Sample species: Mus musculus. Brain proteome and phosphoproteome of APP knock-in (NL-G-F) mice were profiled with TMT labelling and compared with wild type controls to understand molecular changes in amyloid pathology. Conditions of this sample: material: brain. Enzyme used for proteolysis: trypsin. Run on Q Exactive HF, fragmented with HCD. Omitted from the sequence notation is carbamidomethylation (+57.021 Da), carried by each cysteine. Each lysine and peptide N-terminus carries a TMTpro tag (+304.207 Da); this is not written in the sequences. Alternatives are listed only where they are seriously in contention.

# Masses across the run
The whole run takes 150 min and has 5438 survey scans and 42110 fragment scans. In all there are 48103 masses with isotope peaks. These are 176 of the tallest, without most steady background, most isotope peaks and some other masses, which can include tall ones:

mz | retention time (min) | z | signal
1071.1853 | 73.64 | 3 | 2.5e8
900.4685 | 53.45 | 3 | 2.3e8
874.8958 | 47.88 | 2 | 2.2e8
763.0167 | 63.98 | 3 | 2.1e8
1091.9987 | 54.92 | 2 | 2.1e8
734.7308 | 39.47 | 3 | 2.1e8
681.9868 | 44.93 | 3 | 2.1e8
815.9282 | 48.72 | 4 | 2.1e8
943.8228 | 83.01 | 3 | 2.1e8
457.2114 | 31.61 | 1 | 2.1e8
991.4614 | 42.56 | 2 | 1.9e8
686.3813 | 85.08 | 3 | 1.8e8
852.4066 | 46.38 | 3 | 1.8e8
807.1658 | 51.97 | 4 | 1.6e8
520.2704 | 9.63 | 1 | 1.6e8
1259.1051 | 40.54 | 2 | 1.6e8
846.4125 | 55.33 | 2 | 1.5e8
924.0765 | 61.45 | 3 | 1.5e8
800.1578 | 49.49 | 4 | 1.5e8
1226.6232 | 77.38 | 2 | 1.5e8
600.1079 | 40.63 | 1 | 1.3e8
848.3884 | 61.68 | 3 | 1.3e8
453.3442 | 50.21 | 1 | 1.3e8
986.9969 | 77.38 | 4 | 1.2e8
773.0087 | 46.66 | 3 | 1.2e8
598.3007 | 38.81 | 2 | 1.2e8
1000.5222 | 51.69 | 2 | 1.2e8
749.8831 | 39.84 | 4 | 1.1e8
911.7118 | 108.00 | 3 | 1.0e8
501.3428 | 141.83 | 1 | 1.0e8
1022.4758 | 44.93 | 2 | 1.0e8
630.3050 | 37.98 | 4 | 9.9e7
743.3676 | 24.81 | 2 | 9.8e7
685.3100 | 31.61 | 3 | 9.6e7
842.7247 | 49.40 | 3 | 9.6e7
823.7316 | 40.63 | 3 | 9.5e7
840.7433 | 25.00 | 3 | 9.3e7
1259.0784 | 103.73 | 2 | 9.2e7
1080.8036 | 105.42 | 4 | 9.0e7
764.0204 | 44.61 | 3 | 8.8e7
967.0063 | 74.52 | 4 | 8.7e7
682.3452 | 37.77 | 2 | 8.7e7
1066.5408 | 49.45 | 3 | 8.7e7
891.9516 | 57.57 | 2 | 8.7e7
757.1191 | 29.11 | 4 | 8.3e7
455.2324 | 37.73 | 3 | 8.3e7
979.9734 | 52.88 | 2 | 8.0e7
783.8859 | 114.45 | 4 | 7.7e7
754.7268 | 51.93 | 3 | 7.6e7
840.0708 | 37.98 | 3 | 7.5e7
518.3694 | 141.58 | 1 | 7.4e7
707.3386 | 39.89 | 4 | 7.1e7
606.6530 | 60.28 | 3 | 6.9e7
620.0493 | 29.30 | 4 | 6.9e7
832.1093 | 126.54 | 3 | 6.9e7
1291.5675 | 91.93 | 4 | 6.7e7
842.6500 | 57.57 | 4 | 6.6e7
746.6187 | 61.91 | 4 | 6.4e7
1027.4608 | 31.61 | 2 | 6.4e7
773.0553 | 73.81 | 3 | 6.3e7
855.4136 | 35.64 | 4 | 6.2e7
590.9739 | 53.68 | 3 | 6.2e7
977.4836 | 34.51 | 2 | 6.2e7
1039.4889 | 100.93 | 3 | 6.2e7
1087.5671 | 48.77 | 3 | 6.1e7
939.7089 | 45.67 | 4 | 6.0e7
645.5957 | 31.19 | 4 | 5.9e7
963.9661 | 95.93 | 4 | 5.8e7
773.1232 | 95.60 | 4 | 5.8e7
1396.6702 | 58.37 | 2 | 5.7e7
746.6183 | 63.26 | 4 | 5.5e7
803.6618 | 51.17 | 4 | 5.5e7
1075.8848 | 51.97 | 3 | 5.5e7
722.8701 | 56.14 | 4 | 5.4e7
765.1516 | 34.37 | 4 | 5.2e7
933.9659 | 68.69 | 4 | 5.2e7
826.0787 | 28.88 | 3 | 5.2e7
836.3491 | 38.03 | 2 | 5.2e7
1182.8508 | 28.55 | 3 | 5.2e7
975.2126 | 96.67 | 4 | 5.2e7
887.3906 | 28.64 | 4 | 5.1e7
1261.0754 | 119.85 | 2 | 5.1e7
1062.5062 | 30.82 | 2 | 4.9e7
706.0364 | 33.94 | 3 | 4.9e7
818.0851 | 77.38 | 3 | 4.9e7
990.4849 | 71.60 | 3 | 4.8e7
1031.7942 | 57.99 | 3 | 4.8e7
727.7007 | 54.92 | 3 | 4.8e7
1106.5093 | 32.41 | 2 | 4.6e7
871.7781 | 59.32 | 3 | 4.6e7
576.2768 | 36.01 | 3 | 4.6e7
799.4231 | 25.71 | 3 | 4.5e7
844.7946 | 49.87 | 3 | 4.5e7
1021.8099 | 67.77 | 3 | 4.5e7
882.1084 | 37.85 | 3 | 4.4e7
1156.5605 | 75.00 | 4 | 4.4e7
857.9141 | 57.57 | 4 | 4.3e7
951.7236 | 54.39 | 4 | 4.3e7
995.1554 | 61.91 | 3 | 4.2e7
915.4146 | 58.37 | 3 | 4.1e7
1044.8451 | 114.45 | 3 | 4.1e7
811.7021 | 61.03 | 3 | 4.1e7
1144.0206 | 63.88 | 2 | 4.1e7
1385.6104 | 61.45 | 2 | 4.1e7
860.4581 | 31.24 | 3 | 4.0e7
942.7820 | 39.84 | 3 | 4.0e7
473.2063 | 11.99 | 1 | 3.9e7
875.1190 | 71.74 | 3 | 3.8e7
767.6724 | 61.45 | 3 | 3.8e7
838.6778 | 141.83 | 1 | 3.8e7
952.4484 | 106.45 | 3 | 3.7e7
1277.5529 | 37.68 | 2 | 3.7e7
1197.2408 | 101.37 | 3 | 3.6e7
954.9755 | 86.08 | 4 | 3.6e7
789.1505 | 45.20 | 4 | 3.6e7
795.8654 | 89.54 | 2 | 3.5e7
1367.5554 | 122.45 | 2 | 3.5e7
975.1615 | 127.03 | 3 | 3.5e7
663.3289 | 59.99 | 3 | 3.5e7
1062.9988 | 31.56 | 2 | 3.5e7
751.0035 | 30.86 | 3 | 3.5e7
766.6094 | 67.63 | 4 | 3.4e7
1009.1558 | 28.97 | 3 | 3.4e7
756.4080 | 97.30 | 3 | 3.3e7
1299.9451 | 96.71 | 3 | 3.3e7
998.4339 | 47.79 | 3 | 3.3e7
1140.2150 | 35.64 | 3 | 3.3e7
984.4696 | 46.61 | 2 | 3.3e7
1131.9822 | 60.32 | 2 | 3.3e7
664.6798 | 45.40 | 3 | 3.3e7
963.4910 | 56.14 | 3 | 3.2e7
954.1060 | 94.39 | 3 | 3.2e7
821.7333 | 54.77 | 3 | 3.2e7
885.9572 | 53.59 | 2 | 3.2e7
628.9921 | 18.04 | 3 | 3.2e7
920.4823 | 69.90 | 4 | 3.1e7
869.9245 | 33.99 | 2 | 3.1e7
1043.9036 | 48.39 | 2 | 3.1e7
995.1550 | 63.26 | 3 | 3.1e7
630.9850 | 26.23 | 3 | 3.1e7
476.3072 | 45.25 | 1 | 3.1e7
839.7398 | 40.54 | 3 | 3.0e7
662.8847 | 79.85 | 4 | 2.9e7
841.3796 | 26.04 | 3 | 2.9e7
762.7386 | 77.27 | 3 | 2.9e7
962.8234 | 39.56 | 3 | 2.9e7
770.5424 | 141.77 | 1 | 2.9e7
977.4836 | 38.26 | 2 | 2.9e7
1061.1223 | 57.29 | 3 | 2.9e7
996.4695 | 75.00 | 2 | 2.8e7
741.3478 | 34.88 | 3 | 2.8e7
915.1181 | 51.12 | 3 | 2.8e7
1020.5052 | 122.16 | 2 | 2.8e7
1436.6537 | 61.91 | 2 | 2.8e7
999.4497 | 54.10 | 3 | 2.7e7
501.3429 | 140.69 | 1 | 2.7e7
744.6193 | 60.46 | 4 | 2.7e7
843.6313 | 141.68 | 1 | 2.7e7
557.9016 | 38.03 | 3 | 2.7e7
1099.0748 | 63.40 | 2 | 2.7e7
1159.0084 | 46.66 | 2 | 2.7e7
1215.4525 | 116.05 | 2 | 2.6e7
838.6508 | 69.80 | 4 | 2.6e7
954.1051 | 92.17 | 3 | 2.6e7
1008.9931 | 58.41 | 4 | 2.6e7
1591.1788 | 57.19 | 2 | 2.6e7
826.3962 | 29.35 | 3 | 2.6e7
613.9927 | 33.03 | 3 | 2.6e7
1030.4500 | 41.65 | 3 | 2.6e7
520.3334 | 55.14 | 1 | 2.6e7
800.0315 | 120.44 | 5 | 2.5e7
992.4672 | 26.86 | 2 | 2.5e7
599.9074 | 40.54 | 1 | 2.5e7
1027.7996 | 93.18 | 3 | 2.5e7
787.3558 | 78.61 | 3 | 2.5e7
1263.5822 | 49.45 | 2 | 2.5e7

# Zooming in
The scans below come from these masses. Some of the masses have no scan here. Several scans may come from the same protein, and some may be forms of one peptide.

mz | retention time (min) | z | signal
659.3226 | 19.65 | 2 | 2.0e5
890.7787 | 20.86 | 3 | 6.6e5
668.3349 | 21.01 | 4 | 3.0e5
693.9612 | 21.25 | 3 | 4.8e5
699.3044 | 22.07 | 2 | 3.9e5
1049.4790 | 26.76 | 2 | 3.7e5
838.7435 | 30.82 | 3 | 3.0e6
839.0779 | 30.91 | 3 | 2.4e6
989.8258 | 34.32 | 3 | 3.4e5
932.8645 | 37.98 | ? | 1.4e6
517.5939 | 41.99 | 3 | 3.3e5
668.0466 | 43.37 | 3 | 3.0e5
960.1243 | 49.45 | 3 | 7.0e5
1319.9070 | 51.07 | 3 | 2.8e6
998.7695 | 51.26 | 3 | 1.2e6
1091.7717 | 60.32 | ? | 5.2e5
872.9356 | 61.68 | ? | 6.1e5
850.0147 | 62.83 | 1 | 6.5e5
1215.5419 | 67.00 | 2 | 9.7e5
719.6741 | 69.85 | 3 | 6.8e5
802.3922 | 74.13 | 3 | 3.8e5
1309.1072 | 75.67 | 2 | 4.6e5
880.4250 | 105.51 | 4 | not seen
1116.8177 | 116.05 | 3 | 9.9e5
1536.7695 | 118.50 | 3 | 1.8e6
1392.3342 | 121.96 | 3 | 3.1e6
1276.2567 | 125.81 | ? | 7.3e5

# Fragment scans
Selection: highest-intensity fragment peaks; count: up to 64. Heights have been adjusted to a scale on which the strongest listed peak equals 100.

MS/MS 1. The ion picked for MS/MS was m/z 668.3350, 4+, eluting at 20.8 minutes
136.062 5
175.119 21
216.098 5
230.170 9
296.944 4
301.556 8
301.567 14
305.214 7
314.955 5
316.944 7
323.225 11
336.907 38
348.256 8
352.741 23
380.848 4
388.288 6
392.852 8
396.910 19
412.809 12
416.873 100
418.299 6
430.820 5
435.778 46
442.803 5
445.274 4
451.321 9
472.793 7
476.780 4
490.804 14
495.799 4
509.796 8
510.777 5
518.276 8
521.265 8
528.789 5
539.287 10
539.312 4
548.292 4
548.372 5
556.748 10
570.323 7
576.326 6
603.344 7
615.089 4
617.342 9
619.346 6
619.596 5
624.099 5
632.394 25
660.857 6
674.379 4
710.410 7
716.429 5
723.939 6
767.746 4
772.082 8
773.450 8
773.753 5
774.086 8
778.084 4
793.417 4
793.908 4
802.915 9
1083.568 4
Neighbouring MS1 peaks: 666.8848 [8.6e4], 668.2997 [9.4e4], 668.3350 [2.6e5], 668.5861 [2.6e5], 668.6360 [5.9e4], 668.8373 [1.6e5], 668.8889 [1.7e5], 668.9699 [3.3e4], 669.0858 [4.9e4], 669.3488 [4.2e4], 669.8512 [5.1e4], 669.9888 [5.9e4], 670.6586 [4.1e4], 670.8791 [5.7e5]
Fragment ions: y1 at 175.119, whole tag at 305.214, y3^2+ at 352.741, y5-98^2+ at 435.778, b5^2+ at 445.274, b6^2+ at 509.796, b8^2+ at 617.342, b9^2+ at 660.857, b3-17 at 674.379, b4-17 at 773.450, b12-98^2+ at 802.915
Candidates, best first:
1. RETVVESQSSQS[Phospho]PS[Phospho]PKR, 80%
2. RETVVESQSS[Phospho]QSPS[Phospho]PKR, 5%
Protein: MKIAA3013 protein (Scaf11, Q6ZPE9)

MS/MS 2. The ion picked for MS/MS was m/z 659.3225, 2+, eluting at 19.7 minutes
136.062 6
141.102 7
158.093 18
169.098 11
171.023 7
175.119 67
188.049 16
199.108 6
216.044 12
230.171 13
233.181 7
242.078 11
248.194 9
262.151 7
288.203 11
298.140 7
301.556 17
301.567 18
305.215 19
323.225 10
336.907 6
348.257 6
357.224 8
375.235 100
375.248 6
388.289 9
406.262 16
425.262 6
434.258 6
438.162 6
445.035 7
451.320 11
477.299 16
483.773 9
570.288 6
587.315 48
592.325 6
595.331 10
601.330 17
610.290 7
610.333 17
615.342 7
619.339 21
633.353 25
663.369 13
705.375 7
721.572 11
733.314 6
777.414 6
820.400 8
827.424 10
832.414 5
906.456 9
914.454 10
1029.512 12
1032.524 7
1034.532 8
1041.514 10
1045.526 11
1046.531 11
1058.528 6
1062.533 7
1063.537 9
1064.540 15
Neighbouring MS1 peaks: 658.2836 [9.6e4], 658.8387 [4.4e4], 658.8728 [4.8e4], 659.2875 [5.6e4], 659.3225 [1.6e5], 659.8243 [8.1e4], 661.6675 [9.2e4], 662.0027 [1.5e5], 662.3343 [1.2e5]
Fragment ions: y1-17 at 158.093, y1 at 175.119, y2 at 288.203, whole tag at 305.215, y3-18 at 357.224, y3 at 375.235, b1 at 406.262, b2 at 477.299, y5-17 at 570.288, y5 at 587.315, precursor-98^2+ at 610.333, b4-98 at 633.353
Candidates, best first:
1. TASS[Phospho]PDSLR, 90%
2. TAS[Phospho]SPDSLR, 10%
Protein: Plexin-A1 (Plxna1, P70206)

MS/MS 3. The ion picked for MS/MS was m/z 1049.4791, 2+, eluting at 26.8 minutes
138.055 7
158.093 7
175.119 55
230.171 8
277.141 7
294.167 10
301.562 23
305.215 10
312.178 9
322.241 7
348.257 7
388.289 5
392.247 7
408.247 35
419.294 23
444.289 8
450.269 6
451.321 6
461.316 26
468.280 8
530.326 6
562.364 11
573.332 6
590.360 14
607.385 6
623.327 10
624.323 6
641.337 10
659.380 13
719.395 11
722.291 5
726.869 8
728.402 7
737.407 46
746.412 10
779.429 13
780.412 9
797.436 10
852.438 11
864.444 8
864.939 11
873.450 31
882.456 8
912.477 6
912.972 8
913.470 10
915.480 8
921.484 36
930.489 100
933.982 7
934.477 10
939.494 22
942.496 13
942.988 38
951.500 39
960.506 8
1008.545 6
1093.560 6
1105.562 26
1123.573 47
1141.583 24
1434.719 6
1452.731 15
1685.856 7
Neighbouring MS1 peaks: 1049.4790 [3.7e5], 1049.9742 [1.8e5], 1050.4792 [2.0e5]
Fragment ions: y1-17 at 158.093, y1 at 175.119, whole tag at 305.215, y3-18 at 450.269, b1 at 461.316, y3 at 468.280, a2 at 562.364, b2-17 at 573.332, b2 at 590.360, b3-18 at 659.380, b4-98 at 746.412, y6-98 at 779.429, b6-98 at 1008.545, b7-98 at 1123.573
Candidates, best first:
1. RESS[Phospho]VYDIS[Phospho]EHRR, 50%
2. RES[Phospho]SVYDIS[Phospho]EHRR, 45%
Protein: Glutamate receptor ionotropic, NMDA 2B (Grin2b, Q01097)

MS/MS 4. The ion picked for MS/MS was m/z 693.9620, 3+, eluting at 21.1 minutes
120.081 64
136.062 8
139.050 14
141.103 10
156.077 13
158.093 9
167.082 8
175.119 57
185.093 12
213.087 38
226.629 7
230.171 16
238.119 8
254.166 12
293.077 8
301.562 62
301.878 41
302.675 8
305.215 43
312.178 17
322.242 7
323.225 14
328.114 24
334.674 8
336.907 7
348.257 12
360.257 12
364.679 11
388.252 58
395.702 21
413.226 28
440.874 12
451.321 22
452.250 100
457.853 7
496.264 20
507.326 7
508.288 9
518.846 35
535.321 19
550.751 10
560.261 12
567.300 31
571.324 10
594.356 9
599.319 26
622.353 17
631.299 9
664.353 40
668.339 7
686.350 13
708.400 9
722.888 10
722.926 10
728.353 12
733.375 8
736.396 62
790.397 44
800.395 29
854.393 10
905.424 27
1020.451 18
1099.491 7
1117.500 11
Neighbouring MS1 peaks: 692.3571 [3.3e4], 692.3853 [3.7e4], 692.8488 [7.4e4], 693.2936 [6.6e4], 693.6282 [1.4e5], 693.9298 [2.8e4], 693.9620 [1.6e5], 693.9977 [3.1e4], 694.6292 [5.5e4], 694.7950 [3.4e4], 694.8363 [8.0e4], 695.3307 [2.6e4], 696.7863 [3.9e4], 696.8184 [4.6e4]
Fragment ions: imm F at 120.081, whole tag at 305.215, y4^2+ at 395.702, y1 at 451.321, b1 at 452.250, b2-64 at 535.321, a2 at 571.324, b2 at 599.319, y3-17 at 686.350, b3 at 728.353, y4 at 790.397
Candidates, best first:
1. M[Oxidation]FES[Phospho]LDS[Phospho]SAT[Phospho]K, 40%
2. M[Oxidation]FES[Phospho]LDS[Phospho]S[Phospho]ATK, 20%
3. M[Oxidation]FES[Phospho]LDSS[Phospho]AT[Phospho]K, 20%
4. M[Oxidation]FESLDS[Phospho]S[Phospho]AT[Phospho]K, 10%
Protein: Coiled-coil domain-containing protein 32 (Ccdc32, Q8BS39)

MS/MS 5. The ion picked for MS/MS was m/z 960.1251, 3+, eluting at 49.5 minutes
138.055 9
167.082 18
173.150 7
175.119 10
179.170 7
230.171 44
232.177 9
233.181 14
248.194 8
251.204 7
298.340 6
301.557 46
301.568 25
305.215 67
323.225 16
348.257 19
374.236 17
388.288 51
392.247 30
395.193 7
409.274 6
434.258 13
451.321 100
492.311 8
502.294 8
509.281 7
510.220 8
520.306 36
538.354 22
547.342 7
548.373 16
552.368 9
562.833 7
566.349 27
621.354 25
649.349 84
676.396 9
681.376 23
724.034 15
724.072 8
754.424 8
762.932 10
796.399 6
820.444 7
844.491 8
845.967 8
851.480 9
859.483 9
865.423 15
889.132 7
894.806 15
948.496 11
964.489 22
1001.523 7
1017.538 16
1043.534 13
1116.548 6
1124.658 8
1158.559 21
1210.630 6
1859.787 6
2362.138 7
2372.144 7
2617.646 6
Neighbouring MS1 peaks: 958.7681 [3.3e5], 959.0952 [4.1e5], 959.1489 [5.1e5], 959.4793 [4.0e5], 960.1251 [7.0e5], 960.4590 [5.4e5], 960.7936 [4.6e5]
Fragment ions: whole tag at 305.215, b1 at 392.247, y1 at 451.321, a2 at 492.311, b2-18 at 502.294, b2 at 520.306, y2 at 566.349, a3 at 621.354, b3 at 649.349, int(DQK) at 676.396, y3 at 681.376, y8-98^2+ at 762.932, y4 at 796.399, y9-98^2+ at 820.444, b5 at 859.483, y5-98 at 865.423, y6-98 at 964.489, b7-98 at 1043.534, b8-98 at 1158.559
Candidates, best first:
1. SQEPIS[Phospho]N[Deamidated]DQKVS[Phospho]DDDK, 90%
Protein: Protein LYRIC (Mtdh, Q80WJ7)

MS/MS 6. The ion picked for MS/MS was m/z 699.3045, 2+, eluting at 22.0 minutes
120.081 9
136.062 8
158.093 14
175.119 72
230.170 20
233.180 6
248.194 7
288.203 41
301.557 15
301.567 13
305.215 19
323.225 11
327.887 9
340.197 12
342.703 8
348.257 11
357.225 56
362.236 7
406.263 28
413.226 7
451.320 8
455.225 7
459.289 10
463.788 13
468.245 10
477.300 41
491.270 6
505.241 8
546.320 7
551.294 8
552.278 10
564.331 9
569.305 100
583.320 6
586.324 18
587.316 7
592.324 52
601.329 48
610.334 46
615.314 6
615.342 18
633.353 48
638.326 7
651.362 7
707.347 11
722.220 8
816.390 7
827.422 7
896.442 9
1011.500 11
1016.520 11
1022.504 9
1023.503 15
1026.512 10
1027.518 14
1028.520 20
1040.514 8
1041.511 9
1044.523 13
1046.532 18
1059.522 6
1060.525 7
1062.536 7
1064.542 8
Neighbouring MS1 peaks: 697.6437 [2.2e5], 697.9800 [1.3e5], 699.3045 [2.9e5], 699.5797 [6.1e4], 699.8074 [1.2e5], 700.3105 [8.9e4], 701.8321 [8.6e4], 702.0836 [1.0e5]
Relative to scan 2, this peptide measures about 79.96 Da heavier. The peaks in common include scan 2's b1, b2, y1 and y2.
Fragment ions: y1-17 at 158.093, y1 at 175.119, y2 at 288.203, whole tag at 305.215, y3-98 at 357.225, b1 at 406.263, b2-18 at 459.289, b2 at 477.300, b3-18 at 546.320, b3 at 564.331, y5-98 at 569.305, b4-98 at 633.353
Candidates, best first:
1. TASS[Phospho]PDS[Phospho]LR, 98%
Protein: Plexin-A1 (Plxna1, P70206)

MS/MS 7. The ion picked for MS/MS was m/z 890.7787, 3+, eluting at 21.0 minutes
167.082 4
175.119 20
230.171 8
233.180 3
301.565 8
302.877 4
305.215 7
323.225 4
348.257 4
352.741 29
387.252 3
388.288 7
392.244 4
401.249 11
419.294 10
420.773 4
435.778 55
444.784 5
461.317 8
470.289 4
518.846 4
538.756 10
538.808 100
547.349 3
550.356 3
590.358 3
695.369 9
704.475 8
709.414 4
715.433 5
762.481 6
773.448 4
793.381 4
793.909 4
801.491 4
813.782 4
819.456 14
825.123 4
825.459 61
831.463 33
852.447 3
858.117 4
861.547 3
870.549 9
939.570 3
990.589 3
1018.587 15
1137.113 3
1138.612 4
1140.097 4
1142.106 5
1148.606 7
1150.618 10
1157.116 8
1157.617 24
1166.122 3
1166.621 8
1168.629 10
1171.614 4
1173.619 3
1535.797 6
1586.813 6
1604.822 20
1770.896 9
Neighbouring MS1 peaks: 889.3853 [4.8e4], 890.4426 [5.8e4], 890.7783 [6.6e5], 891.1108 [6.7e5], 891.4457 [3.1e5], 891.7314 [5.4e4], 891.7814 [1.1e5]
Fragment ions: y1 at 175.119, whole tag at 305.215, y3^2+ at 352.741, y4-98^2+ at 387.252, y5-98^2+ at 435.778, b1 at 461.317, b2 at 590.358, b10-18^2+ at 695.369, y3 at 704.475, b4-17 at 773.448, precursor-98^3+ at 858.117, y5-98 at 870.549, a6 at 990.589, b6 at 1018.587, b11 at 1535.797, b12-98 at 1604.822
Candidates, best first:
1. RETVVESQSSQS[Phospho]PS[Phospho]PKR, 65%
2. RETVVESQSS[Phospho]QSPS[Phospho]PKR, 15%
3. RETVVESQS[Phospho]SQSPS[Phospho]PKR, 10%
4. RETVVES[Phospho]QSSQSPS[Phospho]PKR, 5%
Protein: MKIAA3013 protein (Scaf11, Q6ZPE9)

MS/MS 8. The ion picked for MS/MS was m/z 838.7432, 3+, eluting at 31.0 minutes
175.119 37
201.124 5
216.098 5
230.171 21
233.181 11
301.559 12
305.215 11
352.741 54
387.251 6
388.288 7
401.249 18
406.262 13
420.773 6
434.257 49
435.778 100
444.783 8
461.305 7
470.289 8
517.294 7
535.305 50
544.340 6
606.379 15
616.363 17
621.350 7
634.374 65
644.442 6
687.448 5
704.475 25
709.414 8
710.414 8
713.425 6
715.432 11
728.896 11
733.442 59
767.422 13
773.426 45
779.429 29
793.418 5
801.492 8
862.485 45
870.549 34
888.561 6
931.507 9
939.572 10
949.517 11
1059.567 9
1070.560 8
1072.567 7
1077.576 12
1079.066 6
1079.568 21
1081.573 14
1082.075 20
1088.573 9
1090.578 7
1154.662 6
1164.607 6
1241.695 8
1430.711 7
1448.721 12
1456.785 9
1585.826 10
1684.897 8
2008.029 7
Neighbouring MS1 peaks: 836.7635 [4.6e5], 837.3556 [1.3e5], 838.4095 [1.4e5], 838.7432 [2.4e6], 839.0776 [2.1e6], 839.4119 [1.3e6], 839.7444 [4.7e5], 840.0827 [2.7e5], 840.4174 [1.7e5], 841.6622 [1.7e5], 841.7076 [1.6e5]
Fragment ions: y1 at 175.119, int(TV) at 201.124, int(SQ) at 216.098, whole tag at 305.215, y3^2+ at 352.741, y4-98^2+ at 387.251, a1 at 406.262, b1 at 434.257, y5-98^2+ at 435.778, b2-18 at 517.294, b2 at 535.305, a3 at 606.379, b3-18 at 616.363, b3 at 634.374, y3-17 at 687.448, y3 at 704.475, b4-18 at 715.432, b4 at 733.442, b5 at 862.485, y5-98 at 870.549, b6-18 at 931.507, b6 at 949.517, b7-18 at 1059.567, b7 at 1077.576, b8 at 1164.607, b11-98 at 1448.721
Candidates, best first:
1. ETVVESQSSQS[Phospho]PS[Phospho]PKR, 85%
2. ETVVESQSS[Phospho]QSPS[Phospho]PKR, 10%
Protein: MKIAA3013 protein (Scaf11, Q6ZPE9)

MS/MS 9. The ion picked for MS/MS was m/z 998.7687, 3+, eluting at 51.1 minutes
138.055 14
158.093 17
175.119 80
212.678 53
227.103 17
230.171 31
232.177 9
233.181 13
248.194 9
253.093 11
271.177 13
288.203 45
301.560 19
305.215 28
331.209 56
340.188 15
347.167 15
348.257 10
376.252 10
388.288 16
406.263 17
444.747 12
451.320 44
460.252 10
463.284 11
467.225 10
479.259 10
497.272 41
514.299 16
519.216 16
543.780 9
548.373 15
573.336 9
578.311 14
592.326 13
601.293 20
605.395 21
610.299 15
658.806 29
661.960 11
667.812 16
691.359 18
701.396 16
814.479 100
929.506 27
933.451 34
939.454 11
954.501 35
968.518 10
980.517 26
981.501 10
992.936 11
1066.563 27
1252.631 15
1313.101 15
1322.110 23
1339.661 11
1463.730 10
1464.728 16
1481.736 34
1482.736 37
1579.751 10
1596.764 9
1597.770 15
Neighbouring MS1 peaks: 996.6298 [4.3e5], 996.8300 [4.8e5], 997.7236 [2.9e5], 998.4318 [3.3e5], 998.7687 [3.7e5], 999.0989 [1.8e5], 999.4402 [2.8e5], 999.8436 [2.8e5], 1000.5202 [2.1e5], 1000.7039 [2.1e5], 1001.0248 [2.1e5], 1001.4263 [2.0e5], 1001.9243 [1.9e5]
Fragment ions: y1-17 at 158.093, y1 at 175.119, whole tag at 305.215, y3 at 331.209, b1 at 406.263, b6-98^2+ at 444.747, y4 at 460.252, b2 at 463.284, y5 at 573.336, b3 at 592.326, y6 at 701.396, y7 at 814.479, y8 at 929.506, y9 at 1066.563, y11 at 1252.631, y12 at 1339.661, y14-18 at 1463.730, y14-18 isotope at 1464.728, y14 at 1481.736, y14 isotope at 1482.736, y15 at 1596.764, y15 isotope at 1597.770
Candidates, best first:
1. TGES[Phospho]ARS[Phospho]EDDAASGEHDIQIEGVR isolated at M+1, 50%
2. TGES[Phospho]ARSEDDAAS[Phospho]GEHDIQIEGVR isolated at M+1, 45%
Protein: Synaptic vesicle 2-related protein (Svop, Q8BFT9)

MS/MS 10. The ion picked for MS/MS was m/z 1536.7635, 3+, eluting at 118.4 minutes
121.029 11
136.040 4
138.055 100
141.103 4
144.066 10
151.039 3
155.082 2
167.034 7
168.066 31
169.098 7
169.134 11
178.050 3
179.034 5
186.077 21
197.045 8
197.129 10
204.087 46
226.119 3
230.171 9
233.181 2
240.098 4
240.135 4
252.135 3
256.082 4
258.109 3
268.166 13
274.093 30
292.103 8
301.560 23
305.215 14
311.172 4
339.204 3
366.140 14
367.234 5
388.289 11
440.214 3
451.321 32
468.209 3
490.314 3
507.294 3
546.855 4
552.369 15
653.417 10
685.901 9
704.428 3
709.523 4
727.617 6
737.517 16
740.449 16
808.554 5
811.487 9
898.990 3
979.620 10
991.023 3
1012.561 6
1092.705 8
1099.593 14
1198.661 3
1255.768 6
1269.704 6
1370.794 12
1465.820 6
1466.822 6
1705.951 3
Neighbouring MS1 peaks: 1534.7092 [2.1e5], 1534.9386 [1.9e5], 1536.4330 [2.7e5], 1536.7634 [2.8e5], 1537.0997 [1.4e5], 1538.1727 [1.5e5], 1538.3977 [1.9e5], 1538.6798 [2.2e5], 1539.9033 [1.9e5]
Fragment ions: int(PAA) at 240.135, int(APV) at 268.166, whole tag at 305.215, int(AAPV) at 339.204, int(PVAV) at 367.234, y1 at 451.321, b4^2+ at 490.314, int(PAAPVA) at 507.294, b5^2+ at 546.855, y2 at 552.369, y3 at 653.417, b7^2+ at 685.901, a1 at 709.523, b1 at 737.517, y4 at 740.449, b2 at 808.554, y5 at 811.487, b11-98^2+ at 898.990, b4 at 979.620, y7 at 1012.561, b5 at 1092.705, y8 at 1099.593, y9 at 1198.661, b6 at 1255.768, y10 at 1269.704, b7 at 1370.794, y12 at 1465.820, y12 isotope at 1466.822
Candidates, best first:
1. KAGNLYDIS[Phospho]EDNS[Phospho]LQELDQPAAPVAVSSNASTTK isolated at M+2, 35%
2. KAGNLYDIS[Phospho]EDN[Deamidated]S[Phospho]LQELDQPAAPVAVSSNASTTK isolated at M+1, 35%
3. KAGNLYDIS[Phospho]EDNS[Phospho]LQELDQ[Deamidated]PAAPVAVSSNASTTK isolated at M+1, 10%
4. KAGNLYDIS[Phospho]EDNS[Phospho]LQ[Deamidated]ELDQPAAPVAVSSNASTTK isolated at M+1, 10%
Protein: Glutamate receptor ionotropic, NMDA 2B (Grin2b, Q01097)

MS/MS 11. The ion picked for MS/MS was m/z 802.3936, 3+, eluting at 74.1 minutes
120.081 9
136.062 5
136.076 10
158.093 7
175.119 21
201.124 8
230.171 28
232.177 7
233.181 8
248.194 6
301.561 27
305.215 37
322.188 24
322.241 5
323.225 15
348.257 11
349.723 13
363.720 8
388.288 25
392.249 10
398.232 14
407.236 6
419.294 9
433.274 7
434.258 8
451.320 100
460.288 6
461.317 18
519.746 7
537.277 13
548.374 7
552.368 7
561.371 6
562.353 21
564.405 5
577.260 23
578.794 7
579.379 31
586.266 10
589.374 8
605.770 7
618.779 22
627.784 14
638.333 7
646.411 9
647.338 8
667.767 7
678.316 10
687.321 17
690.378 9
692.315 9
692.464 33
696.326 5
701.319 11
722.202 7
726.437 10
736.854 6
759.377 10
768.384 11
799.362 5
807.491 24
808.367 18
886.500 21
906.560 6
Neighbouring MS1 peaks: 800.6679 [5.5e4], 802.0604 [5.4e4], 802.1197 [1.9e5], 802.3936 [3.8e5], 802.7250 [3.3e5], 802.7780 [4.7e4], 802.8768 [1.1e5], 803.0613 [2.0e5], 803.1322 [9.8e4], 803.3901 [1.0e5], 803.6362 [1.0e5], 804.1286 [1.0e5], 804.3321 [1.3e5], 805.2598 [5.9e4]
Fragment ions: imm F at 120.081, imm Y at 136.076, whole tag at 305.215, b3^2+ at 363.720, b4-98^2+ at 398.232, y1 at 451.320, b1 at 461.317, b5-18^2+ at 519.746, b6-98^2+ at 537.277, y2-18 at 561.371, y2-17 at 562.353, b6-18^2+ at 577.260, y2 at 579.379, b6^2+ at 586.266, b2 at 589.374, b7-98^2+ at 627.784, b7-18^2+ at 667.767, y3 at 692.464, b8-98^2+ at 701.319, b3 at 726.437, y4 at 807.491, b10-98^2+ at 808.367, y5 at 906.560
Candidates, best first:
1. RQHS[Phospho]YDT[Phospho]FVDLQK, 50%
2. RQHS[Phospho]Y[Phospho]DTFVDLQK, 45%
Protein: Glutamate receptor ionotropic, NMDA 2B (Grin2b, Q01097)

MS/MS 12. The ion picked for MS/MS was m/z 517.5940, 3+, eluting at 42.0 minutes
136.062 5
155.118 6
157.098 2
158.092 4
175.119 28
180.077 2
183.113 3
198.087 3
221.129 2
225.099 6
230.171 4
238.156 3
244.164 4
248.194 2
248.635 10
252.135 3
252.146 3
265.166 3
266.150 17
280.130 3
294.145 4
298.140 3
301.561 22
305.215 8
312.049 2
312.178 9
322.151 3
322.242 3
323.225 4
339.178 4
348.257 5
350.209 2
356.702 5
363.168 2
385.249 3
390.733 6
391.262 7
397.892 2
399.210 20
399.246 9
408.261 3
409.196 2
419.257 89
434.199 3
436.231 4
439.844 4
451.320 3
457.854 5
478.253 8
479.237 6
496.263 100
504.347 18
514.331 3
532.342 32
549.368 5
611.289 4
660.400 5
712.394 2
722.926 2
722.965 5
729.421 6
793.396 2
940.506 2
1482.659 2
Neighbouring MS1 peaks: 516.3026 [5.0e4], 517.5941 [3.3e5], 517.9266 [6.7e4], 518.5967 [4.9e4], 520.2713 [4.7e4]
Fragment ions: y1-17 at 158.092, y1 at 175.119, int(SH) at 225.099, y4^2+ at 248.635, whole tag at 305.215, y2 at 312.178, int(PSH) at 322.151, a1 at 391.262, y3 at 399.210, b1 at 419.257, y4-18 at 478.253, y4-17 at 479.237, y4 at 496.263, a2 at 504.347, b2-18 at 514.331, b2 at 532.342, y5 at 611.289, b3 at 660.400, b4-98 at 729.421, y7-98 at 793.396
Candidates, best first:
1. NLQS[Phospho]LDPSHR, 99%
Protein: Cholecystokinin (Cck, P09240)

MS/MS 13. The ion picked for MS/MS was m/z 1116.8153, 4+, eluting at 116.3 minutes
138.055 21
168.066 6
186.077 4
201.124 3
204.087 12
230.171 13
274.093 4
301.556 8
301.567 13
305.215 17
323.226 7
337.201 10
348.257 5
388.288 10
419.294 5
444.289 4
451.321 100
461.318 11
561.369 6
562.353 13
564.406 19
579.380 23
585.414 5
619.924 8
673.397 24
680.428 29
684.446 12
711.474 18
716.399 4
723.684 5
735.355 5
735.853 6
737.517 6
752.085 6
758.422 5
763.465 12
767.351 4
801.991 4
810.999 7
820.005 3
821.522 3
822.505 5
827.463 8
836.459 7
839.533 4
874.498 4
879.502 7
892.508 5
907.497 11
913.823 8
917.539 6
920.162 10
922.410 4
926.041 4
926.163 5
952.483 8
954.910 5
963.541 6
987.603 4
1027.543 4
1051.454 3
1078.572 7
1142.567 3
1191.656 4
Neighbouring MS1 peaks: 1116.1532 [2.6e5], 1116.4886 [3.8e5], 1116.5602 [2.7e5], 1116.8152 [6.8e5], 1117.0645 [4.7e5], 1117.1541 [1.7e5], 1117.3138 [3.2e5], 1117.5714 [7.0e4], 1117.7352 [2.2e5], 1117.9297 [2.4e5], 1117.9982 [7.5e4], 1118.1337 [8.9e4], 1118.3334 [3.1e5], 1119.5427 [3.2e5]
Fragment ions: whole tag at 305.215, y1 at 451.321, y2-18 at 561.369, y2-17 at 562.353, y2 at 579.380, b2^2+ at 585.414, b3-98^2+ at 619.924, y3 at 680.428, b4-98^2+ at 684.446, b1 at 737.517, y4-64 at 763.465, b7-98^2+ at 820.005, y4 at 827.463, y5-64 at 892.508, b9-98^2+ at 926.041, y6-64 at 963.541, y6 at 1027.543, y7-64 at 1078.572, y7 at 1142.567, y8-64 at 1191.656
Candidates, best first:
1. KKS[Phospho]EPSSPDHGS[Phospho]SAIEQDLAALDAEM[Oxidation]TQK isolated at M+1, 35%
2. KKS[Phospho]EPSSPDHGSS[Phospho]AIEQDLAALDAEM[Oxidation]TQK isolated at M+1, 35%
3. KKS[Phospho]EPSS[Phospho]PDHGSSAIEQDLAALDAEM[Oxidation]TQK isolated at M+1, 10%
Protein: 1-phosphatidylinositol 4,5-bisphosphate phosphodiesterase beta-1 (Plcb1, Q9Z1B3), if the peptide is right

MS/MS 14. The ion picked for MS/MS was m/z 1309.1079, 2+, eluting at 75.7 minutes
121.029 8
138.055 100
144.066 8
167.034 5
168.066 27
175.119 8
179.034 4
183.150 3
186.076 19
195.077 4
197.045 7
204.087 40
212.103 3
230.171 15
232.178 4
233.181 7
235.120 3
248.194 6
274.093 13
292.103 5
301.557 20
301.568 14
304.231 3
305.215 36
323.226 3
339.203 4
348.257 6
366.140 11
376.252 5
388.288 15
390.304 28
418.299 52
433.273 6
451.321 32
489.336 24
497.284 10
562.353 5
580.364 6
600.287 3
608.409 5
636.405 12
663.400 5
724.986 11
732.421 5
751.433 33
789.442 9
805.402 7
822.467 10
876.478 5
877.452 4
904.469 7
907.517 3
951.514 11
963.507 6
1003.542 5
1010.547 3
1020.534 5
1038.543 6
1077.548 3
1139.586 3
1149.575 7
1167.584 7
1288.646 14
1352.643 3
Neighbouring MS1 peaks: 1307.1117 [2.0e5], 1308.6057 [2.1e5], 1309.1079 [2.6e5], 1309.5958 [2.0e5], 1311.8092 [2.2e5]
Fragment ions: whole tag at 305.215, a1 at 390.304, b1 at 418.299, y1 at 451.321, b2 at 489.336, y2-18 at 562.353, y2 at 580.364, a3 at 608.409, b3 at 636.405, y3-64 at 663.400, b4 at 751.433, b5 at 822.467, b6 at 951.514, a7 at 1010.547, b7-18 at 1020.534, b7 at 1038.543, a8 at 1139.586, b8-18 at 1149.575, b8 at 1167.584, y10-98 at 1352.643
Candidates, best first:
1. IAFDAESEPNNSSGS[Phospho]M[Oxidation]EK, 45%
2. IAFDAESEPNNSS[Phospho]GSM[Oxidation]EK, 30%
3. IAFDAESEPNNS[Phospho]SGSM[Oxidation]EK, 25%
Protein: Engulfment and cell motility protein 1 (Elmo1, Q8BPU7)

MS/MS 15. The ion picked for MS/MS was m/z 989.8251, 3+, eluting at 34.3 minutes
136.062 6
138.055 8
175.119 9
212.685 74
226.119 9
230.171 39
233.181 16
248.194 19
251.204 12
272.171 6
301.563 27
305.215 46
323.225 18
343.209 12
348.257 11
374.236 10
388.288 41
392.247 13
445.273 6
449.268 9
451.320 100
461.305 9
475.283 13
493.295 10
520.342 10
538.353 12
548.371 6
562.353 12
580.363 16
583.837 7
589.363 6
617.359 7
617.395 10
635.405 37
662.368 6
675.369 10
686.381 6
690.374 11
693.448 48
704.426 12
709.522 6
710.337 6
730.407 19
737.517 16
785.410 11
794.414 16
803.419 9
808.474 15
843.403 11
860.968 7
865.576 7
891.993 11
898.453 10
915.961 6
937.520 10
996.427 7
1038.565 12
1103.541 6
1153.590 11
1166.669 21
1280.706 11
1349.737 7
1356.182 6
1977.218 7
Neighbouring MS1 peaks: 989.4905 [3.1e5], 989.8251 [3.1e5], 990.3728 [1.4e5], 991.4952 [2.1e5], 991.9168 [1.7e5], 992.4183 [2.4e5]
Fragment ions: whole tag at 305.215, y1 at 451.320, y2-18 at 562.353, y2 at 580.363, b5^2+ at 583.837, b7-98^2+ at 675.369, y3 at 693.448, a1 at 709.522, b1 at 737.517, y4 at 808.474, b2 at 865.576, b11-98^2+ at 915.961, y5 at 937.520, y6 at 1038.565, y7 at 1153.590, b5 at 1166.669, b6 at 1280.706, b7-98 at 1349.737
Candidates, best first:
1. KQGEDNS[Phospho]HTQDTEDLEK isolated at M+1, 95%
Protein: Protein LYRIC (Mtdh, Q80WJ7)

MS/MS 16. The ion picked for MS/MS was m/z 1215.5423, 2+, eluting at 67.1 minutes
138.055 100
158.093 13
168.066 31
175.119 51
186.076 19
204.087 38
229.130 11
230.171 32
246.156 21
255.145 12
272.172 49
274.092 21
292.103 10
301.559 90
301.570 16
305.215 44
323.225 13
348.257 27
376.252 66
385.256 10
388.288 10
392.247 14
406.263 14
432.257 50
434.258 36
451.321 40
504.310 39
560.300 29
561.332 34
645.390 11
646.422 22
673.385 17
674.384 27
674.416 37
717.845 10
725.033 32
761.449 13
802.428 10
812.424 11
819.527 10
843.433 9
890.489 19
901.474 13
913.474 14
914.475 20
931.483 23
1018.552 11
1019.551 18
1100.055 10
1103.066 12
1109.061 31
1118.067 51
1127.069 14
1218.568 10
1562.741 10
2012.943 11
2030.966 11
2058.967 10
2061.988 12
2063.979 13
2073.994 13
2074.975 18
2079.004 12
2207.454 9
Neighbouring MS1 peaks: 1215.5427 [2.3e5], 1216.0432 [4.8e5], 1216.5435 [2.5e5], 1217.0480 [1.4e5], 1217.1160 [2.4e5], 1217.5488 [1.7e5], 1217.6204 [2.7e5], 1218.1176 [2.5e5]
Fragment ions: y1-17 at 158.093, y1 at 175.119, y2-17 at 229.130, y2 at 246.156, whole tag at 305.215, a1 at 348.257, b1 at 376.252, y4 at 432.257, b2 at 504.310, b3 at 561.332, a4 at 646.422, y6 at 674.384, b4 at 674.416, b5 at 761.449, b6 at 890.489, y9-98 at 931.483, b7 at 1018.552
Candidates, best first:
1. AQGLSEQTS[Phospho]DTSS[Phospho]LESVAR, 35%
2. AQGLSEQTS[Phospho]DTS[Phospho]SLESVAR, 15%
3. AQGLSEQTS[Phospho]DT[Phospho]SSLESVAR, 15%
4. AQGLSEQT[Phospho]SDTSS[Phospho]LESVAR, 15%
Protein: Transcriptional repressor NF-X1 (Nfx1, B1AY10)

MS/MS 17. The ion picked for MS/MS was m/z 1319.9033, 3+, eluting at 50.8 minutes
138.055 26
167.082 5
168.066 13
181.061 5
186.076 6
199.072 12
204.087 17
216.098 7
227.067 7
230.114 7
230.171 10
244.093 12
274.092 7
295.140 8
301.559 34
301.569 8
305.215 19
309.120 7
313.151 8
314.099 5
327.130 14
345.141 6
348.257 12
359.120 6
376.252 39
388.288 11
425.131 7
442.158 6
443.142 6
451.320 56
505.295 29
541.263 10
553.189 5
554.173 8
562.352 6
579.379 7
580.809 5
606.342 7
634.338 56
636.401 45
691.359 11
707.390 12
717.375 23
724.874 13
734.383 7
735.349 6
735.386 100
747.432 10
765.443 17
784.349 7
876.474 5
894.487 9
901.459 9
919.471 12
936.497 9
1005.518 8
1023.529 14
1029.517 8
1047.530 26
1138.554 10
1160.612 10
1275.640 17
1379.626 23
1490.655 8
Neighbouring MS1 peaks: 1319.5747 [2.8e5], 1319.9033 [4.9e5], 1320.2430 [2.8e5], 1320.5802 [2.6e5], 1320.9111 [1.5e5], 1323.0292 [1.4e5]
Fragment ions: int(SQ) at 216.098, int(TQ) at 230.114, int(DQ) at 244.093, int(PSQ-18) at 295.140, whole tag at 305.215, int(PSQ) at 313.151, int(QDT-18) at 327.130, int(QDT) at 345.141, a1 at 348.257, int(DQD) at 359.120, b1 at 376.252, y1 at 451.320, b2 at 505.295, int(PSQLD) at 541.263, y2-17 at 562.352, y2 at 579.379, a3 at 606.342, b3 at 634.338, y3 at 636.401, a4 at 707.390, b4-18 at 717.375, b4 at 735.386, y4-18 at 747.432, y4 at 765.443, y5-18 at 876.474, y5 at 894.487, b6-18 at 901.459, b6 at 919.471, y6-18 at 1005.518, y6 at 1023.529, b7-18 at 1029.517, b7 at 1047.530, y7 at 1138.554, b8 at 1160.612, b9 at 1275.640, y10-98 at 1379.626
Candidates, best first:
1. AEETPSQLDQDTQVQDM[Oxidation]DEGS[Phospho]DDEEEGQK, 90%
2. AEETPSQLDQDT[Phospho]QVQDM[Oxidation]DEGSDDEEEGQK, 5%
Protein: Splicing factor 3A subunit 1 (Sf3a1, Q8K4Z5)

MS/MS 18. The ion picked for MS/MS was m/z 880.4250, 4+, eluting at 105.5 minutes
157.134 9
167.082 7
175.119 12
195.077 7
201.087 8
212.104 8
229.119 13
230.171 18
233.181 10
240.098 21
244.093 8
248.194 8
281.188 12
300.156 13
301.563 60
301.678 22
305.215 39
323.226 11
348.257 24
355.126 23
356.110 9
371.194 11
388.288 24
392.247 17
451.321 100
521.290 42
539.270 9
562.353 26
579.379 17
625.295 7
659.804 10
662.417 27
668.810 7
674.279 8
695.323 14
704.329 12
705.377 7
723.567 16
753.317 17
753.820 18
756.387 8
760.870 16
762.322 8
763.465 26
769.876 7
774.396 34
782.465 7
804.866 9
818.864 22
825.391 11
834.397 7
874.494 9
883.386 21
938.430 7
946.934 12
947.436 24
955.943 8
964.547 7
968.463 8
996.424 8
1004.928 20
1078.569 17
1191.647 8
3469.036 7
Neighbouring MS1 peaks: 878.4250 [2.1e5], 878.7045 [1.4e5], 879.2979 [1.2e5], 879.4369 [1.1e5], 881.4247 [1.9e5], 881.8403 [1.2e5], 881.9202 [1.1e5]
Fragment ions: int(DLA) at 300.156, whole tag at 305.215, int(IEQ) at 371.194, b1 at 392.247, y1 at 451.321, b2 at 521.290, y2-17 at 562.353, y2 at 579.379, y3-18 at 662.417, b10-18^2+ at 674.279, b4 at 705.377, b12-18^2+ at 753.317, b12-18^2+ isotope at 753.820, b12^2+ at 762.322, y4-64 at 763.465, b13-98^2+ at 769.876, b5-98 at 774.396, b13^2+ at 818.864, b14-98^2+ at 834.397, b14^2+ at 883.386, b16-98^2+ at 955.943, b16-17^2+ at 996.424, b16^2+ at 1004.928, y7-64 at 1078.569
Candidates, best first:
1. SEPSS[Phospho]PDHGSSAIEQDLAALDAEM[Oxidation]TQK, 85%
Protein: 1-phosphatidylinositol 4,5-bisphosphate phosphodiesterase beta-1 (Plcb1, Q9Z1B3)

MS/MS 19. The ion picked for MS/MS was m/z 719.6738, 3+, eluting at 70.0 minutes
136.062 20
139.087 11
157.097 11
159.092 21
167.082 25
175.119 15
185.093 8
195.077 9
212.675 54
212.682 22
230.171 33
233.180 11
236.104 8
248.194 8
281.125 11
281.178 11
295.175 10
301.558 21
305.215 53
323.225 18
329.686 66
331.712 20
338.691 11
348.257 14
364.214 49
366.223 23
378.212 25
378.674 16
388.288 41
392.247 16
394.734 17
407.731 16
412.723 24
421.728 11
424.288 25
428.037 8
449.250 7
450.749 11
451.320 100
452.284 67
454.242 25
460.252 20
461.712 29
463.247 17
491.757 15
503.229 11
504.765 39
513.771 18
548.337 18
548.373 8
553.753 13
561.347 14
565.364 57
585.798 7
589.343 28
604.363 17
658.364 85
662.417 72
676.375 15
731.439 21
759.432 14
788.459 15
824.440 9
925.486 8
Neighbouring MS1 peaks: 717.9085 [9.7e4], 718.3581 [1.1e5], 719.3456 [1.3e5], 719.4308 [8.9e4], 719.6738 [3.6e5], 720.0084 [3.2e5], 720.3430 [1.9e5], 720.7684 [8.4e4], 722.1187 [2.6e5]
Fragment ions: int(PS-28) at 157.097, imm W at 159.092, int(PS-18) at 167.082, int(PS) at 185.093, b2^2+ at 295.175, whole tag at 305.215, b3-98^2+ at 329.686, y3^2+ at 331.712, y4-98^2+ at 366.223, b4-98^2+ at 378.212, b3^2+ at 378.674, b5-98^2+ at 421.728, a1 at 424.288, y1 at 451.320, b1 at 452.284, b5-18^2+ at 461.712, y2-17 at 548.337, a2 at 561.347, y2 at 565.364, b2 at 589.343, b3-98 at 658.364, y3 at 662.417, y4-98 at 731.439
Candidates, best first:
1. FHS[Phospho]PSTTWS[Phospho]PNK, 95%
Protein: MKIAA3013 protein (Scaf11, Q6ZPE9)

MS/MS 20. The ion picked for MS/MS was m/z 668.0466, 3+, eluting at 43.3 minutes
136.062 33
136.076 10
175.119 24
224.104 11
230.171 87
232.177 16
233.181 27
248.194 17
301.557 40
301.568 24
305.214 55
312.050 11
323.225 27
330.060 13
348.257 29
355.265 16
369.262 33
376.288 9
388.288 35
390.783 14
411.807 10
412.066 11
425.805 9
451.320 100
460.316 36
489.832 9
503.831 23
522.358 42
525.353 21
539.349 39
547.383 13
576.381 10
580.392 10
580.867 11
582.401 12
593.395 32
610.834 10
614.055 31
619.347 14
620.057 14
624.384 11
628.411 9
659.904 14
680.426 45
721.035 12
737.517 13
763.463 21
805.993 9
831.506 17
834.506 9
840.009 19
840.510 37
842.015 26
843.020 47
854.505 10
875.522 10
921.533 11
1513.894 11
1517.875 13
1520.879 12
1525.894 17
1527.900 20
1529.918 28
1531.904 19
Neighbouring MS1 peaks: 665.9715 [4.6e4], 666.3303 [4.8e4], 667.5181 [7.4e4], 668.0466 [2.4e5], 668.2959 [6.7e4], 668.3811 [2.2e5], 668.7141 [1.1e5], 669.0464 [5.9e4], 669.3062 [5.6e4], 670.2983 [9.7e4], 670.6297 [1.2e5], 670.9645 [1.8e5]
Fragment ions: whole tag at 305.214, b1^2+ at 369.262, b2^2+ at 425.805, y1 at 451.320, b3-98^2+ at 460.316, b4-98^2+ at 503.831, y2 at 522.358, b5-98^2+ at 539.349, y3 at 593.395, y4 at 680.426, b1 at 737.517, y5-64 at 763.463, y6-64 at 834.506, y7-64 at 921.533
Candidates, best first:
1. KLS[Phospho]SAM[Oxidation]SAAK, 90%
2. KLSS[Phospho]AM[Oxidation]SAAK, 10%
Protein: Malate dehydrogenase, cytoplasmic (Mdh1, P14152)

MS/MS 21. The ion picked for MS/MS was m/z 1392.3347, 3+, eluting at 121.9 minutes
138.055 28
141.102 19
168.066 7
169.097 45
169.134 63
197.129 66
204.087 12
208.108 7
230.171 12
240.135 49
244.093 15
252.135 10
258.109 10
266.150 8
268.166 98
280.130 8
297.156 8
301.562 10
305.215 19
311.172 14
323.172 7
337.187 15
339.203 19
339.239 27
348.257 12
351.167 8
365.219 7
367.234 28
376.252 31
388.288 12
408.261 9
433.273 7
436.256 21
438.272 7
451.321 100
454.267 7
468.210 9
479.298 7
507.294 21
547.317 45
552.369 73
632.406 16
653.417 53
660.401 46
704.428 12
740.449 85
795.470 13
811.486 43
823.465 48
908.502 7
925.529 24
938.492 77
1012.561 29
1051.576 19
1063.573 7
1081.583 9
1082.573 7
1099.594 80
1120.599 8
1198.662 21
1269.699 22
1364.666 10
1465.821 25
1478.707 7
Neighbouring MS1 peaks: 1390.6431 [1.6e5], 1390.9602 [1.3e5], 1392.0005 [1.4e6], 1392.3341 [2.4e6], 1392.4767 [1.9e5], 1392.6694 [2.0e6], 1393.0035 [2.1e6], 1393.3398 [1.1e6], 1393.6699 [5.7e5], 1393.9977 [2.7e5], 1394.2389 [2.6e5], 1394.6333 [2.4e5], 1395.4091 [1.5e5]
Fragment ions: int(PA-28) at 141.102, int(PA) at 169.097, int(PV-28) at 169.134, int(PV) at 197.129, int(PAA) at 240.135, int(DQ) at 244.093, int(QE) at 258.109, int(APV) at 268.166, int(QPA) at 297.156, whole tag at 305.215, int(PAAP) at 337.187, int(AAPV) at 339.203, a1 at 348.257, int(PVAV) at 367.234, b1 at 376.252, b2 at 433.273, int(PAAPV) at 436.256, y1 at 451.321, y6-18^2+ at 454.267, int(PAAPVA) at 507.294, b3 at 547.317, y2 at 552.369, a4 at 632.406, y3 at 653.417, b4 at 660.401, y4 at 740.449, a5 at 795.470, y5 at 811.486, b5 at 823.465, y6-17 at 908.502, y6 at 925.529, b6 at 938.492, y7 at 1012.561, b7 at 1051.576, y8-18 at 1081.583, y8-17 at 1082.573, y8 at 1099.594, b8-98 at 1120.599, y9 at 1198.662, y10 at 1269.699, b10-98 at 1364.666, y12 at 1465.821, y25^2+ at 1478.707
Candidates, best first:
1. AGNLYDIS[Phospho]EDNS[Phospho]LQELDQPAAPVAVSSNASTTK isolated at M+1, 90%
Protein: Glutamate receptor ionotropic, NMDA 2B (Grin2b, Q01097)

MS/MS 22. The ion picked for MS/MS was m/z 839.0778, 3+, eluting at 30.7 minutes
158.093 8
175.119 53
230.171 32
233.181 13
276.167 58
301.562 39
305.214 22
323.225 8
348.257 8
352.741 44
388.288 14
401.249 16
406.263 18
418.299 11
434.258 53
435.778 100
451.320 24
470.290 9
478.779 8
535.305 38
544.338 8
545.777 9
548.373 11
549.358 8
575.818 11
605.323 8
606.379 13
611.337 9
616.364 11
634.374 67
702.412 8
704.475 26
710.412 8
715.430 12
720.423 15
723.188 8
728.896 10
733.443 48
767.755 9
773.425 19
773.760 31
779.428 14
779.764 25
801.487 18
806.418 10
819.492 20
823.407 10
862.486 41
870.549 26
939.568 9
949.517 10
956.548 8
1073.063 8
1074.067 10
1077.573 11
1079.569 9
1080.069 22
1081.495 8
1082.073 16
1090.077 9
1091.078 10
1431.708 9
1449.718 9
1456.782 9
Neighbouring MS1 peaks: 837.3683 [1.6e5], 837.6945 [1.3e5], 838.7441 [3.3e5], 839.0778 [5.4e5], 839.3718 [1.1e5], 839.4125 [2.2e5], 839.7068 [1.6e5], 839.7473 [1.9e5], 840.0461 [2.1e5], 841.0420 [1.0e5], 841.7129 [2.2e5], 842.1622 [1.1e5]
Fragment ions: y1-17 at 158.093, y1 at 175.119, whole tag at 305.214, y3^2+ at 352.741, a1 at 406.263, b1 at 434.258, y5-98^2+ at 435.778, b2 at 535.305, a3 at 606.379, b3-18 at 616.364, b3 at 634.374, y3 at 704.475, b4-18 at 715.430, b4 at 733.443, b5 at 862.486, y5-98 at 870.549, b6 at 949.517, b7 at 1077.573
Candidates, best first:
1. ETVVESQSSQS[Phospho]PS[Phospho]PKR isolated at M+1, 75%
2. ETVVESQSS[Phospho]QSPS[Phospho]PKR isolated at M+1, 10%
3. ETVVESQS[Phospho]SQSPS[Phospho]PKR isolated at M+1, 5%
Protein: MKIAA3013 protein (Scaf11, Q6ZPE9)

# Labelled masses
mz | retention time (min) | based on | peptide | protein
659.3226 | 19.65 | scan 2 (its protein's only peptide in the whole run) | TASS[Phospho]PDSLR (site uncertain) | Plxna1 (rests on one peptide)
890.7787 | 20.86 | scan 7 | RETVVESQSSQS[Phospho]PS[Phospho]PKR (site uncertain) | Scaf11
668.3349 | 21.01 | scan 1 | RETVVESQSSQS[Phospho]PS[Phospho]PKR (site uncertain) | Scaf11
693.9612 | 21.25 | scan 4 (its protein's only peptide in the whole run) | M[Oxidation]FES[Phospho]LDS[Phospho]SAT[Phospho]K (site uncertain) | Ccdc32 (rests on one peptide)
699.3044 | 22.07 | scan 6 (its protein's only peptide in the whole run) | TASS[Phospho]PDS[Phospho]LR | Plxna1 (rests on one peptide)
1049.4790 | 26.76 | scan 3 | RESS[Phospho]VYDIS[Phospho]EHRR (site uncertain) | Grin2b
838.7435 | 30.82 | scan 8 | ETVVESQSSQS[Phospho]PS[Phospho]PKR (site uncertain) | Scaf11
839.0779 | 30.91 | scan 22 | ETVVESQSSQS[Phospho]PS[Phospho]PKR isolated at M+1 (site uncertain) | Scaf11
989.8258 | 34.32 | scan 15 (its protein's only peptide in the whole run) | KQGEDNS[Phospho]HTQDTEDLEK isolated at M+1 | Mtdh (rests on one peptide)
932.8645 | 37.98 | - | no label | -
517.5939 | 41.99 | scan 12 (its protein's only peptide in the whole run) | NLQS[Phospho]LDPSHR | Cck (rests on one peptide)
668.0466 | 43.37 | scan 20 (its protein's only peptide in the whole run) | KLS[Phospho]SAM[Oxidation]SAAK (site uncertain) | Mdh1 (rests on one peptide)
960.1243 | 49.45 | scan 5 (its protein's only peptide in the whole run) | SQEPIS[Phospho]N[Deamidated]DQKVS[Phospho]DDDK | Mtdh (rests on one peptide)
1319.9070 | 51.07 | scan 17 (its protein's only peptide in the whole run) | AEETPSQLDQDTQVQDM[Oxidation]DEGS[Phospho]DDEEEGQK (site uncertain) | Sf3a1 (rests on one peptide)
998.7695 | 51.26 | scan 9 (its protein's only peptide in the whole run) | TGES[Phospho]ARS[Phospho]EDDAASGEHDIQIEGVR isolated at M+1 (site uncertain) | Svop (rests on one peptide)
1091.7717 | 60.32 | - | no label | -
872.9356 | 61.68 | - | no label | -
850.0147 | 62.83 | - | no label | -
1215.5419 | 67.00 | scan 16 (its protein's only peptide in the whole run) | AQGLSEQTS[Phospho]DTSS[Phospho]LESVAR (site uncertain) | Nfx1 (rests on one peptide)
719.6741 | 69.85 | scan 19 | FHS[Phospho]PSTTWS[Phospho]PNK | Scaf11
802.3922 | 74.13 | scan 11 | RQHS[Phospho]YDT[Phospho]FVDLQK (site uncertain) | Grin2b
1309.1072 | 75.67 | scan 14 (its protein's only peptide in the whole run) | IAFDAESEPNNSSGS[Phospho]M[Oxidation]EK (site uncertain) | Elmo1 (rests on one peptide)
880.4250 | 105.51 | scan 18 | SEPSS[Phospho]PDHGSSAIEQDLAALDAEM[Oxidation]TQK | Plcb1
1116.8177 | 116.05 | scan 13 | KKS[Phospho]EPSSPDHGS[Phospho]SAIEQDLAALDAEM[Oxidation]TQK isolated at M+1 (only a guess) | Plcb1, if the peptide is right
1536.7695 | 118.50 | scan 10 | KAGNLYDIS[Phospho]EDNS[Phospho]LQELDQPAAPVAVSSNASTTK isolated at M+2 (uncertain) | Grin2b
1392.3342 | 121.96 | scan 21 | AGNLYDIS[Phospho]EDNS[Phospho]LQELDQPAAPVAVSSNASTTK isolated at M+1 | Grin2b
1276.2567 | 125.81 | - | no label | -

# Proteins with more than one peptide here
- Scans 1, 7, 8, 19 and 22: 3 peptides of MKIAA3013 protein (Scaf11, Q6ZPE9). These scans cover residues 846-857 and 873-889 of its 1461 residues.
- Scans 3, 10, 11 and 21: 4 peptides of Glutamate receptor ionotropic, NMDA 2B (Grin2b, Q01097). These scans cover residues 927-939, 1247-1280 and 1300-1312 of its 1482 residues.
- Scans 5 and 15: 2 peptides of Protein LYRIC (Mtdh, Q80WJ7). These scans cover residues 412-427 and 448-464 of its 579 residues.